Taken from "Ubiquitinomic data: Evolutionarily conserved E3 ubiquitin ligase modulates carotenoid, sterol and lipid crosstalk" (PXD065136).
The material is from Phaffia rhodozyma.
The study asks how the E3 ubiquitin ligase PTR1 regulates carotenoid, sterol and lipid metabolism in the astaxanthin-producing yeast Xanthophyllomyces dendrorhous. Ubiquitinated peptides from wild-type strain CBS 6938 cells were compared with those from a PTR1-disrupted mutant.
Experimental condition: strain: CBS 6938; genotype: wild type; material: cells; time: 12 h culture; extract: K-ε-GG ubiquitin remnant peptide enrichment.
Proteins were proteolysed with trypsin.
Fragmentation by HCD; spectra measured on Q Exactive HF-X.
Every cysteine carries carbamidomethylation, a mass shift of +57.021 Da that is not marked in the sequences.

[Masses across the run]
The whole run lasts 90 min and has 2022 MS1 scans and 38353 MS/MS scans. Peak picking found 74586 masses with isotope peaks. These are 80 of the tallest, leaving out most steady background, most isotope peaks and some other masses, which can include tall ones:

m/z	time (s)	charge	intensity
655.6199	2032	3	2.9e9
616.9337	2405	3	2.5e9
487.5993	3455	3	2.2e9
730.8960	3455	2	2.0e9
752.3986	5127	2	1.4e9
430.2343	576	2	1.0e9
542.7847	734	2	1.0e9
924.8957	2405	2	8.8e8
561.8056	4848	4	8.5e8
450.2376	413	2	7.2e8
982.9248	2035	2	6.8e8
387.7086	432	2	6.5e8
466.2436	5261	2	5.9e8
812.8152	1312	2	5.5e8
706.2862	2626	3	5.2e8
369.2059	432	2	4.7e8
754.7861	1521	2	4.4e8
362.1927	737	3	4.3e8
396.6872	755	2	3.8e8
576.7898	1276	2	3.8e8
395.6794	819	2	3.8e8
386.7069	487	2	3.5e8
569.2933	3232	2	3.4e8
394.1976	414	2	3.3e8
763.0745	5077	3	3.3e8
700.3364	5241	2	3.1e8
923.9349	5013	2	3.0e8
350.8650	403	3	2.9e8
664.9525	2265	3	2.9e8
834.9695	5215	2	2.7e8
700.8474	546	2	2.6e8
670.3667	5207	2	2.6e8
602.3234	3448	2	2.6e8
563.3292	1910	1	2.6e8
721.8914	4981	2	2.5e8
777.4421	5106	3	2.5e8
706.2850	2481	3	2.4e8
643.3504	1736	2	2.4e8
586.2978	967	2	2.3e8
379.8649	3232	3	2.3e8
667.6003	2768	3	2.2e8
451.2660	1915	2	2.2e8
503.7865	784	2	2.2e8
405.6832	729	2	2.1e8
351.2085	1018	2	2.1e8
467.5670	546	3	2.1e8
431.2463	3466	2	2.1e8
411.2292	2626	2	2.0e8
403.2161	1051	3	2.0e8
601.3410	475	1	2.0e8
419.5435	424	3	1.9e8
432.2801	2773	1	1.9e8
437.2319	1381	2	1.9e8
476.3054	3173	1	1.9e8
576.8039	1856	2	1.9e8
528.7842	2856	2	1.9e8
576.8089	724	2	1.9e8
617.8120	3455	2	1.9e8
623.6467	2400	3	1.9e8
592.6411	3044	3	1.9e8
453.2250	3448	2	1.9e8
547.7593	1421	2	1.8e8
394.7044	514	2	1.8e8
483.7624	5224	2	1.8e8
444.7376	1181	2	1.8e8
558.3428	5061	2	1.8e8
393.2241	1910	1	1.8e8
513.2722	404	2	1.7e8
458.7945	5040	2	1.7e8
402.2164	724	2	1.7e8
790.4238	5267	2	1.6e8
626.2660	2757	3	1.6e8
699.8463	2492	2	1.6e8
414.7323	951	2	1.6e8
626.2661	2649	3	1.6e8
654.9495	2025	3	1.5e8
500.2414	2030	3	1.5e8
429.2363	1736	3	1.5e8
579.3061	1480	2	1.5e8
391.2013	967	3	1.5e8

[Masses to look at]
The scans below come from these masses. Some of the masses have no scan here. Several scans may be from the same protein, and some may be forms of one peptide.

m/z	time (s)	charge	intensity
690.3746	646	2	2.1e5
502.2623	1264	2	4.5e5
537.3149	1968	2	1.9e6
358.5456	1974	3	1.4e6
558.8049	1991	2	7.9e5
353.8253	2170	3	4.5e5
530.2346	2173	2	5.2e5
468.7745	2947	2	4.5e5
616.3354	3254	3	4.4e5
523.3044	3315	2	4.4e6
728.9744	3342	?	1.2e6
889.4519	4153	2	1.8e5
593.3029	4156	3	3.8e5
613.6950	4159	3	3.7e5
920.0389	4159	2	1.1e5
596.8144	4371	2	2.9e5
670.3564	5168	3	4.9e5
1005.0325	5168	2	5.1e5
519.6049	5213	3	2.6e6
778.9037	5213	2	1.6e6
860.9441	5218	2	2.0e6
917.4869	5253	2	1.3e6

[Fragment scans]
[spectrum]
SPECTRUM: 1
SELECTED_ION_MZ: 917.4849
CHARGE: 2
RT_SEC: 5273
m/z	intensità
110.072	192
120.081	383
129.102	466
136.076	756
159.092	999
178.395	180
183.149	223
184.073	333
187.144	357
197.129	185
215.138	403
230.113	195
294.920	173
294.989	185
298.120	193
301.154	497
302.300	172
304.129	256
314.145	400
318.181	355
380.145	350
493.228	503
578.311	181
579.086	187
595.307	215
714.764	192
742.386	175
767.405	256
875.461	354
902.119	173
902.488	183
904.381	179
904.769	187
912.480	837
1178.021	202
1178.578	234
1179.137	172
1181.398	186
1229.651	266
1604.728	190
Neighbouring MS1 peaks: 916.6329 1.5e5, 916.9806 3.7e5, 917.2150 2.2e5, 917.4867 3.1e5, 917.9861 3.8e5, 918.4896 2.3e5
Identified fragments: [(136.076, "Y immonium"), (159.092, "W immonium"), (187.144, "a2"), (197.129, "b2-18"), (215.138, "b2"), (318.181, "y2"), (380.145, "internal-TYD"), (493.228, "b4"), (578.311, "b11-18^2+"), (595.307, "internal-PPGTIE"), (912.480, "y8")]
Candidate peptides:
1) ITYDITSKPPGTIEWL, 0.80
Protein: GMP synthase [glutamine-hydrolyzing] (A0A0F7SW37, Phaffia rhodozyma), if the peptide is right

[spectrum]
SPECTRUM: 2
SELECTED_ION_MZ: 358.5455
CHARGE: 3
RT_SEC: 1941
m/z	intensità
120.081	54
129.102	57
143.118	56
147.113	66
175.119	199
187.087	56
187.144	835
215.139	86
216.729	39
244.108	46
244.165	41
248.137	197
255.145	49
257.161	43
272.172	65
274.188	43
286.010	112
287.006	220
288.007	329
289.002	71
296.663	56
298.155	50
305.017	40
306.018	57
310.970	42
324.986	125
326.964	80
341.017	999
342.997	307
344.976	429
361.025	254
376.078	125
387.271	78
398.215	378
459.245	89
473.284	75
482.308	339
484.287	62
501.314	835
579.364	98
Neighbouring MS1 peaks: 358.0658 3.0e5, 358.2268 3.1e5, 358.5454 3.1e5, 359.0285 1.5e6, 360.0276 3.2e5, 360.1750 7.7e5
Identified fragments: [(175.119, "y1"), (248.137, "b5^2+"), (255.145, "y2-17"), (272.172, "y2"), (296.663, "b6^2+"), (398.215, "b4"), (482.308, "y4"), (579.364, "y5")]
Candidate peptides:
1) SRPGPPPLPR, 0.99
Protein: Succinate dehydrogenase assembly factor 4, mitochondrial (A0A0F7SIS3, Phaffia rhodozyma)

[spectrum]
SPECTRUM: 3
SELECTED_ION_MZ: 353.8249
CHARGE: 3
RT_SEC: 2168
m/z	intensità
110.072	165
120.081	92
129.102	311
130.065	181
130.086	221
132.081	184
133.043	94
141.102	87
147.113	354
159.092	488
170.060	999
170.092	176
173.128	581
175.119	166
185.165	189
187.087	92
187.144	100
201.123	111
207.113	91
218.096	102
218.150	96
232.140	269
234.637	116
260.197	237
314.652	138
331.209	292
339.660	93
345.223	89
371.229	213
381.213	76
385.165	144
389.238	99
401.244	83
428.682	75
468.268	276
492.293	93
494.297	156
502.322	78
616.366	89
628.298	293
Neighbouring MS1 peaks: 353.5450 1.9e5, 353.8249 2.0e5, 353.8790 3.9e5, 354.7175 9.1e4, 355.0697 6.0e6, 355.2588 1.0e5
Identified fragments: [(110.072, "H immonium"), (133.043, "C(cam) immonium"), (159.092, "W immonium"), (175.119, "y1"), (232.140, "y2"), (234.637, "y4^2+"), (314.652, "y5^2+"), (331.209, "y3"), (428.682, "y7-17^2+"), (468.268, "y4"), (628.298, "y5")]
Candidate peptides:
1) WNMCHVGR, 0.99
Protein: Lysosomal & prostatic acid phosphatases (A0A0F7SR27, Phaffia rhodozyma)

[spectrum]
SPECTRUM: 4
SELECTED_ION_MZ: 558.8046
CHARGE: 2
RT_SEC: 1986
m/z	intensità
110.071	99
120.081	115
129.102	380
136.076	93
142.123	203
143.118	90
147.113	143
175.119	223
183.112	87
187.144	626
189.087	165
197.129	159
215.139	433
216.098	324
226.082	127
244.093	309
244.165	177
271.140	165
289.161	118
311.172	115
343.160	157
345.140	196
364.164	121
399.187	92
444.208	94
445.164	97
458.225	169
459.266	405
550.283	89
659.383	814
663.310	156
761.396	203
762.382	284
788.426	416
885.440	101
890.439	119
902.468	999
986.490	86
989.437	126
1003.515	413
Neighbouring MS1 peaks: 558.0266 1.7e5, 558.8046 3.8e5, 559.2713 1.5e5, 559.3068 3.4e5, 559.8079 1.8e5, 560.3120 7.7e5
Identified fragments: [(175.119, "y1"), (187.144, "a2"), (197.129, "b2-18"), (215.139, "b2"), (216.098, "internal-TN"), (226.082, "internal-NE-18"), (244.093, "internal-NE"), (289.161, "y2"), (311.172, "b3-18"), (343.160, "internal-NEV"), (345.140, "internal-TNE"), (444.208, "internal-TNEV"), (458.225, "b4"), (459.266, "y4"), (659.383, "y6"), (788.426, "y7"), (885.440, "y8-17"), (902.468, "y8"), (986.490, "y9-17"), (1003.515, "y9")]
Candidate peptides:
1) ITNEVTGINR, 0.99
Protein: GMP synthase [glutamine-hydrolyzing] (A0A0F7SW37, Phaffia rhodozyma)

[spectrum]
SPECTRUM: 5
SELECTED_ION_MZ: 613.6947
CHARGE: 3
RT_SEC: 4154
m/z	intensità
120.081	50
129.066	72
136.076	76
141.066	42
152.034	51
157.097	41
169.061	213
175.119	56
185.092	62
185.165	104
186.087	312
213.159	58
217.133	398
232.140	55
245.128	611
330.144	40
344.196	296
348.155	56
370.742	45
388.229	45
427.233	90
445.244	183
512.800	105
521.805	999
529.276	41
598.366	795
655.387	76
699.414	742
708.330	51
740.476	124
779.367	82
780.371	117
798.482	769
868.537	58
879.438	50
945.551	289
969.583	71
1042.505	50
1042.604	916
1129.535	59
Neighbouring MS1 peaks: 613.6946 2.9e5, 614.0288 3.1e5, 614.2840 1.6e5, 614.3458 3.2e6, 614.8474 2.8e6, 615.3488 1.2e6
Identified fragments: [(175.119, "y1"), (185.165, "a2"), (213.159, "b2"), (370.742, "y5^2+"), (655.387, "y12-18^2+"), (740.476, "y5"), (868.537, "y7"), (969.583, "y8")]
Candidate peptides:
1) LVEAVGSTITGAPIIK(gg)R, 0.90
Protein: Putative Zn2 transporter MSC2 (Cation diffusion facilitator superfamily) (A0A0F7SKI0, Phaffia rhodozyma)
Likely also present: GQPFVTPIGVGR/2 at m/z 614.35, with b2 186.087, y2 232.140, y4 388.229, b5 529.276, y6 598.366, y7 699.414, y8 798.482, y9 945.551, y10 1042.604

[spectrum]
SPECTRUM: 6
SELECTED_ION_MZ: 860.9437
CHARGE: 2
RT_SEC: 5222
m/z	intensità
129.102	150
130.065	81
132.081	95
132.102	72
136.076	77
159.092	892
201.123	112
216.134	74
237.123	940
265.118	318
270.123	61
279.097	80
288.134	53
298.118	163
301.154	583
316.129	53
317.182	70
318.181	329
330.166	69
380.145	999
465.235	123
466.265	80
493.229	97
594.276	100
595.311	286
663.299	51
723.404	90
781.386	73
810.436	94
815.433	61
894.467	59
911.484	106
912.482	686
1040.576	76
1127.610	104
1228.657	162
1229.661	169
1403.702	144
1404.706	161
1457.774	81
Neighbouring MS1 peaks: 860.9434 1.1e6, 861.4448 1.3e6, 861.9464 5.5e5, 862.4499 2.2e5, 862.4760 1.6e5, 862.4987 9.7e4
Identified fragments: [(132.102, "y1"), (136.076, "Y immonium"), (159.092, "W immonium"), (216.134, "internal-SK"), (237.123, "a2"), (265.118, "b2"), (279.097, "internal-YD"), (288.134, "internal-EW-28"), (298.118, "internal-EW-18"), (316.129, "internal-EW"), (317.182, "internal-TSK"), (318.181, "y2"), (330.166, "internal-DIT"), (380.145, "b3"), (465.235, "a4"), (466.265, "internal-PPGTI"), (493.229, "b4"), (594.276, "b5"), (595.311, "internal-PPGTIE"), (663.299, "b6-18"), (815.433, "y7"), (894.467, "y8-18"), (912.482, "y8"), (1040.576, "y9"), (1127.610, "y10"), (1228.657, "y11"), (1229.661, "y11 13C"), (1403.702, "b13"), (1404.706, "b13 13C")]
Candidate peptides:
1) TYDITSKPPGTIEWL, 0.99
Protein: GMP synthase [glutamine-hydrolyzing] (A0A0F7SW37, Phaffia rhodozyma)

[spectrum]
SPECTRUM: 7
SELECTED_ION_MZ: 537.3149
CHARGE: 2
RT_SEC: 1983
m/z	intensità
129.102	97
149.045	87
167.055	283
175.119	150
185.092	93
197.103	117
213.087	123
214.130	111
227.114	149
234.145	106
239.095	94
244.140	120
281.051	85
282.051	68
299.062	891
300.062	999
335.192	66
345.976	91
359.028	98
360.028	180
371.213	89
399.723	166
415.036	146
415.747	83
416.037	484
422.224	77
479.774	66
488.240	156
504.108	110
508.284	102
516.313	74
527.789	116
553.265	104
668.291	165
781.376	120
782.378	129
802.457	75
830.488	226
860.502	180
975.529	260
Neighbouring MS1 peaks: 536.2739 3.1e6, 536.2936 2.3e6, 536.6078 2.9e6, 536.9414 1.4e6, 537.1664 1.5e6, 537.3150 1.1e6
Identified fragments: [(175.119, "y1"), (227.114, "b2-17"), (244.140, "b2"), (415.747, "y8^2+"), (802.457, "b8"), (830.488, "y8")]
Candidate peptides:
1) SRPGPPPLPR, 0.90
Protein: Succinate dehydrogenase assembly factor 4, mitochondrial (A0A0F7SIS3, Phaffia rhodozyma)

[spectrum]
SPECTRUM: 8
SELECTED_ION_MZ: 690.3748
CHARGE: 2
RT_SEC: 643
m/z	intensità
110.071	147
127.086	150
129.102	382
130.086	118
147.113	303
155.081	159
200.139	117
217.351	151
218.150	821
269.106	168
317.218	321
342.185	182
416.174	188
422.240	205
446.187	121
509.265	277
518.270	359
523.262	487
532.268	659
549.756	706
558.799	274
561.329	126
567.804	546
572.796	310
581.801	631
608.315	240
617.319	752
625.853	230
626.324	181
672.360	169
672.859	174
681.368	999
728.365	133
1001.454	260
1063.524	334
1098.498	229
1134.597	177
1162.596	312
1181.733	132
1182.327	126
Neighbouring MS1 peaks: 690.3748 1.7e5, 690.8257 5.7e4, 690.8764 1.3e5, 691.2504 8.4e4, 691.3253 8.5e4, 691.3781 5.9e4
Identified fragments: nothing assigned
Candidate peptides: no confident match

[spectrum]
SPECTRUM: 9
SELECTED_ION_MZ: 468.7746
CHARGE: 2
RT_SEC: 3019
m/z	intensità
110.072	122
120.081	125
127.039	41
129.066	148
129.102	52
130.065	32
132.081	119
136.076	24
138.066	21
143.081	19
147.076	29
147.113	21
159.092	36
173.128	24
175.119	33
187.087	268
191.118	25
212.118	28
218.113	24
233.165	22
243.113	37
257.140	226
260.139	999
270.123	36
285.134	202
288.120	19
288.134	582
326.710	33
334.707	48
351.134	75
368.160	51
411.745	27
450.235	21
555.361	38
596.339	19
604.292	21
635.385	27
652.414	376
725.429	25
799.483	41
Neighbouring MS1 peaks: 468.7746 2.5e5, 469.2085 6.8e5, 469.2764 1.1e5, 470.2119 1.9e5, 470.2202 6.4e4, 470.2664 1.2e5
Identified fragments: [(110.072, "H immonium"), (120.081, "F immonium"), (175.119, "y1"), (257.140, "a2"), (285.134, "b2"), (326.710, "y6^2+"), (555.361, "y5"), (635.385, "y6-17"), (652.414, "y6"), (799.483, "y7")]
Candidate peptides:
1) HFPPAVLR, 0.95
Protein: GMP synthase [glutamine-hydrolyzing] (A0A0F7SW37, Phaffia rhodozyma)

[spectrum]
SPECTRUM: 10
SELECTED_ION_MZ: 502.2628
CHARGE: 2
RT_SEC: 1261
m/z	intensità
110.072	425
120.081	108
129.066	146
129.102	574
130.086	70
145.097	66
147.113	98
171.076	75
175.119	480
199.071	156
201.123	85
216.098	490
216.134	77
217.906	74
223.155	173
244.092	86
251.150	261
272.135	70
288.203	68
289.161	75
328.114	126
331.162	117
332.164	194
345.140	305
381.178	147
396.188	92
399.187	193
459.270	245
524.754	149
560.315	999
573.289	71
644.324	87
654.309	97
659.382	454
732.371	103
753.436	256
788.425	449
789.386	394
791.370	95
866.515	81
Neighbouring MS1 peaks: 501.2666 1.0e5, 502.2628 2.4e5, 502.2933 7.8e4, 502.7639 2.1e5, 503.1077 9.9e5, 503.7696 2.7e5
Compared with scan 4, this peptide measures about 113.08 Da lighter. Recurring here: scan 4's y1, y2, y4, y6 and y7. Shifted by that mass: that scan's b4 to 345.140 (b3 here).
Identified fragments: [(175.119, "y1"), (199.071, "b2-17"), (201.123, "internal-VT"), (216.098, "b2"), (244.092, "internal-NE"), (272.135, "y2-17"), (289.161, "y2"), (328.114, "b3-17"), (345.140, "b3"), (459.270, "y4"), (560.315, "y5"), (659.382, "y6"), (788.425, "y7")]
Candidate peptides:
1) TNEVTGINR, 0.99
Protein: GMP synthase [glutamine-hydrolyzing] (A0A0F7SW37, Phaffia rhodozyma)

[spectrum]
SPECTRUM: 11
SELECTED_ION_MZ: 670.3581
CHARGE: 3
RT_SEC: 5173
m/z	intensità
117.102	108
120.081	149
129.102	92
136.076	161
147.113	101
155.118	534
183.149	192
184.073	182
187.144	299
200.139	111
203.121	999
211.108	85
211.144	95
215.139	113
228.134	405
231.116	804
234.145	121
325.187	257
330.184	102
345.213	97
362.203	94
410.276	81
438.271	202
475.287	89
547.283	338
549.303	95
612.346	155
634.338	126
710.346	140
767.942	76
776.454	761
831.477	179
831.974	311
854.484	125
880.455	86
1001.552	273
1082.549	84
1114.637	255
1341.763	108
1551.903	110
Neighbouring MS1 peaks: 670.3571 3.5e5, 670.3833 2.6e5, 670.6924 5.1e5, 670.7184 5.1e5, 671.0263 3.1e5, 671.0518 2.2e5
Identified fragments: [(136.076, "Y immonium"), (187.144, "a2"), (215.139, "b2"), (547.283, "y5"), (710.346, "y6"), (880.455, "y8"), (1082.549, "y10")]
Candidate peptides:
1) TIETLQQITTGLYPSSTR, 0.90
Protein: Lysosomal & prostatic acid phosphatases (A0A0F7SR27, Phaffia rhodozyma)

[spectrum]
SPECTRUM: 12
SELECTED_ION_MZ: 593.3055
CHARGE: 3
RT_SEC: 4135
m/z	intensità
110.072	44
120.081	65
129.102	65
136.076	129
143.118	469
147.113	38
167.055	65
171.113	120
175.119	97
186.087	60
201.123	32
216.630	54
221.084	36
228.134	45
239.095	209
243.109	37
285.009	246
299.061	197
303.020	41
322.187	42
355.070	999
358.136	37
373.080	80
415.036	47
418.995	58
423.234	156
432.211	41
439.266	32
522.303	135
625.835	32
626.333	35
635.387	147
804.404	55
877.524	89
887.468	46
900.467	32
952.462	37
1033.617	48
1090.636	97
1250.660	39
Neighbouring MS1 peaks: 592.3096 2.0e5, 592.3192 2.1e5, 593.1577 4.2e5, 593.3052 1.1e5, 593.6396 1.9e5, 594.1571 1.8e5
Identified fragments: [(120.081, "F immonium"), (143.118, "a2"), (171.113, "b2"), (175.119, "y1"), (228.134, "b3"), (243.109, "internal-GGQ"), (322.187, "y2"), (358.136, "internal-GGQD"), (423.234, "y3"), (439.266, "y6^2+"), (522.303, "y4"), (625.835, "y10^2+"), (626.333, "y10^2+ 13C"), (635.387, "y5"), (804.404, "y14^2+"), (877.524, "y6"), (1033.617, "y8"), (1090.636, "y9"), (1250.660, "y10")]
Candidate peptides:
1) GLGGQDCGGVK(gg)LVTFR, 0.99
Protein: Holocytochrome c-type synthase (A0A0F7SU69, Phaffia rhodozyma)

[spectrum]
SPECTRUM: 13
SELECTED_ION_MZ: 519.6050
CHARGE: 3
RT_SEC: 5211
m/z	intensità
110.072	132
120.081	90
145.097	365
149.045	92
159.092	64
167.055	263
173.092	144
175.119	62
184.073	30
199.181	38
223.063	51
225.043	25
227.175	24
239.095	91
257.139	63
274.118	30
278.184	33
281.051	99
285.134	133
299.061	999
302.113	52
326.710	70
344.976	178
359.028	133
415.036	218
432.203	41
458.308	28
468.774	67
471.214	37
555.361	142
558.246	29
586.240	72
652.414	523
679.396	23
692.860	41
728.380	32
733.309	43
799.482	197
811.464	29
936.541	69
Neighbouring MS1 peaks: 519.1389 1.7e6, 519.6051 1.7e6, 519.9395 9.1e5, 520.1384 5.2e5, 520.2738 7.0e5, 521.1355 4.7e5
Compared with scan 9, this peptide measures about 620.26 Da heavier. Shared peaks include that scan's y1, y5, y6, y6^2+ and y7.
Identified fragments: [(110.072, "H immonium"), (120.081, "F immonium"), (145.097, "a2"), (159.092, "W immonium"), (173.092, "b2"), (175.119, "y1"), (257.139, "internal-FH-28"), (274.118, "internal-DW-28"), (278.184, "y5^2+"), (285.134, "internal-FH"), (302.113, "internal-DW"), (326.710, "y6^2+"), (432.203, "internal-FHF"), (458.308, "y4"), (468.774, "y8^2+"), (471.214, "internal-WFH"), (555.361, "y5"), (586.240, "internal-DWFH"), (652.414, "y6"), (692.860, "y11^2+"), (728.380, "y12^2+"), (799.482, "y7"), (936.541, "y8")]
Candidate peptides:
1) TADWFHFPPAVLR, 0.99
Protein: GMP synthase [glutamine-hydrolyzing] (A0A0F7SW37, Phaffia rhodozyma)

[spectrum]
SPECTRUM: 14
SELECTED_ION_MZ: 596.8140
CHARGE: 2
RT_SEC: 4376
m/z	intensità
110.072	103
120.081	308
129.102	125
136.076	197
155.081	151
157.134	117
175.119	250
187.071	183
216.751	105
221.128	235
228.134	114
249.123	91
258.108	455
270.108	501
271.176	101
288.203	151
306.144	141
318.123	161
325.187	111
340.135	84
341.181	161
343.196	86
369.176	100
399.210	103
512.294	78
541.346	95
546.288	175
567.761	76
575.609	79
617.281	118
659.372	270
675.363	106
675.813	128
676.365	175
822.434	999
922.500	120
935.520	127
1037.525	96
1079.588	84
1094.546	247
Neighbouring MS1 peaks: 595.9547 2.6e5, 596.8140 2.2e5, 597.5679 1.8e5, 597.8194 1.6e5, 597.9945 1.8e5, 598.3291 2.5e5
Identified fragments: [(136.076, "Y immonium"), (175.119, "y1"), (187.071, "b2"), (258.108, "b3"), (271.176, "y2-17"), (288.203, "y2"), (546.288, "y4"), (659.372, "y5"), (822.434, "y6"), (935.520, "y7")]
Candidate peptides:
1) ADAIYIEEIR, 0.99
Protein: GMP synthase [glutamine-hydrolyzing] (A0A0F7SW37, Phaffia rhodozyma)

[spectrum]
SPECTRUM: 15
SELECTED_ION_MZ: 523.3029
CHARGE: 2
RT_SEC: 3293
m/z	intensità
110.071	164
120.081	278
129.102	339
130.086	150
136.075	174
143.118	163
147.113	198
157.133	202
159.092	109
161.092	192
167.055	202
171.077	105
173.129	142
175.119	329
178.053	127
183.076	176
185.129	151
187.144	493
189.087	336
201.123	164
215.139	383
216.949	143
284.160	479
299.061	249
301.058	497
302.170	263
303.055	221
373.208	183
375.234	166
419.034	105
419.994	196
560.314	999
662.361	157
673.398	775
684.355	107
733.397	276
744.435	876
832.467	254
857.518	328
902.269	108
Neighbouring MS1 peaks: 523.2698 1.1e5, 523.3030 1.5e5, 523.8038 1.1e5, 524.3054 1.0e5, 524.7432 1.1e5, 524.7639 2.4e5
Identified fragments: [(157.133, "internal-LA-28"), (161.092, "a2"), (171.077, "b2-18"), (173.129, "internal-SL-28"), (175.119, "y1"), (185.129, "internal-LA"), (189.087, "b2"), (201.123, "internal-SL"), (284.160, "b3-18"), (302.170, "b3"), (373.208, "b4"), (375.234, "y3"), (560.314, "y5"), (673.398, "y6"), (744.435, "y7"), (857.518, "y8")]
Candidate peptides:
1) TSLALGQSLR, 0.99
Protein: Lysosomal & prostatic acid phosphatases (A0A0F7SR27, Phaffia rhodozyma)

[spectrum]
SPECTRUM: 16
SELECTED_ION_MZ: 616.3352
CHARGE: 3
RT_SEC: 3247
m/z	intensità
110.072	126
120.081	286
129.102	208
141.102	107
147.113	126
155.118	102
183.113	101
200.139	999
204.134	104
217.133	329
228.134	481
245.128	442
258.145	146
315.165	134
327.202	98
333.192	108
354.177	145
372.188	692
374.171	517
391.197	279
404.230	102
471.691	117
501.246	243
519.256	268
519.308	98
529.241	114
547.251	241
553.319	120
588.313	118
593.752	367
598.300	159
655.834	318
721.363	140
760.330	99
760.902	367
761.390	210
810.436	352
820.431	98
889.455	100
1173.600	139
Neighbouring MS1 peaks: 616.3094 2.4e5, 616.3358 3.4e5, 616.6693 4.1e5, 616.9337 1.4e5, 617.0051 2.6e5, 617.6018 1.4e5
Identified fragments: [(110.072, "H immonium"), (129.102, "y1-18"), (147.113, "y1"), (200.139, "a2"), (228.134, "b2"), (327.202, "b3"), (333.192, "y2"), (404.230, "y3"), (655.834, "y10^2+"), (760.902, "y12^2+"), (810.436, "y13^2+"), (889.455, "y6"), (1173.600, "y9")]
Candidate peptides:
1) NIVPIHNAVNEK(gg)AWK, 0.99
Protein: Holocytochrome c-type synthase (A0A0F7SU69, Phaffia rhodozyma)

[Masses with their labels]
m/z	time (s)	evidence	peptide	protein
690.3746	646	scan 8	no label	-
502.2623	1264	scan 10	TNEVTGINR	GMP synthase [glutamine-hydrolyzing] (A0A0F7SW37)
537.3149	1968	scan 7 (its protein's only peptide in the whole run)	SRPGPPPLPR	Succinate dehydrogenase assembly factor 4, mitochondrial (A0A0F7SIS3) (rests on one peptide)
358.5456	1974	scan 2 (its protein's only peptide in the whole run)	SRPGPPPLPR	Succinate dehydrogenase assembly factor 4, mitochondrial (A0A0F7SIS3) (rests on one peptide)
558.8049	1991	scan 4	ITNEVTGINR	GMP synthase [glutamine-hydrolyzing] (A0A0F7SW37)
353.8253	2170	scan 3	WNMCHVGR	Lysosomal & prostatic acid phosphatases (A0A0F7SR27)
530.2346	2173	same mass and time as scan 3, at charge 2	WNMCHVGR	Lysosomal & prostatic acid phosphatases (A0A0F7SR27)
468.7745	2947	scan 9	HFPPAVLR	GMP synthase [glutamine-hydrolyzing] (A0A0F7SW37)
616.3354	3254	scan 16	NIVPIHNAVNEK(gg)AWK	Holocytochrome c-type synthase (A0A0F7SU69)
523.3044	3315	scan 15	TSLALGQSLR	Lysosomal & prostatic acid phosphatases (A0A0F7SR27)
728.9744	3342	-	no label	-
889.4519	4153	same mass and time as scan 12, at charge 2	GLGGQDCGGVK(gg)LVTFR	Holocytochrome c-type synthase (A0A0F7SU69)
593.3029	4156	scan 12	GLGGQDCGGVK(gg)LVTFR	Holocytochrome c-type synthase (A0A0F7SU69)
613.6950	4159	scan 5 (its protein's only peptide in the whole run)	LVEAVGSTITGAPIIK(gg)R	Putative Zn2 transporter MSC2 (Cation diffusion facilitator superfamily) (A0A0F7SKI0) (rests on one peptide)
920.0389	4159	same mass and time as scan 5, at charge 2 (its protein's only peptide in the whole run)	LVEAVGSTITGAPIIK(gg)R	Putative Zn2 transporter MSC2 (Cation diffusion facilitator superfamily) (A0A0F7SKI0) (rests on one peptide)
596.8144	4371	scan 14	ADAIYIEEIR	GMP synthase [glutamine-hydrolyzing] (A0A0F7SW37)
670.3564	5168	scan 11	TIETLQQITTGLYPSSTR	Lysosomal & prostatic acid phosphatases (A0A0F7SR27)
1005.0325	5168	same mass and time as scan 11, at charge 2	TIETLQQITTGLYPSSTR	Lysosomal & prostatic acid phosphatases (A0A0F7SR27)
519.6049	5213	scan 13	TADWFHFPPAVLR	GMP synthase [glutamine-hydrolyzing] (A0A0F7SW37)
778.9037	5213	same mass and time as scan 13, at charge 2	TADWFHFPPAVLR	GMP synthase [glutamine-hydrolyzing] (A0A0F7SW37)
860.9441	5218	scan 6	TYDITSKPPGTIEWL	GMP synthase [glutamine-hydrolyzing] (A0A0F7SW37)
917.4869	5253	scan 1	ITYDITSKPPGTIEWL (uncertain)	GMP synthase [glutamine-hydrolyzing] (A0A0F7SW37), if the peptide is right

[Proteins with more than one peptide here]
- Scans 3, 11 and 15: 3 peptides of Lysosomal & prostatic acid phosphatases (A0A0F7SR27, Phaffia rhodozyma). These scans cover residues 60-67, 117-126 and 155-172 of its 431 residues.
- Scans 4, 6, 9, 10, 13 and 14: 6 peptides of GMP synthase [glutamine-hydrolyzing] (A0A0F7SW37, Phaffia rhodozyma). These scans cover residues 445-454, 500-512, 518-527 and 529-543 of its 543 residues. Scan 1 may belong here too.
- Scans 12 and 16: 2 peptides of Holocytochrome c-type synthase (A0A0F7SU69, Phaffia rhodozyma). These scans cover residues 201-215 and 223-238 of its 319 residues.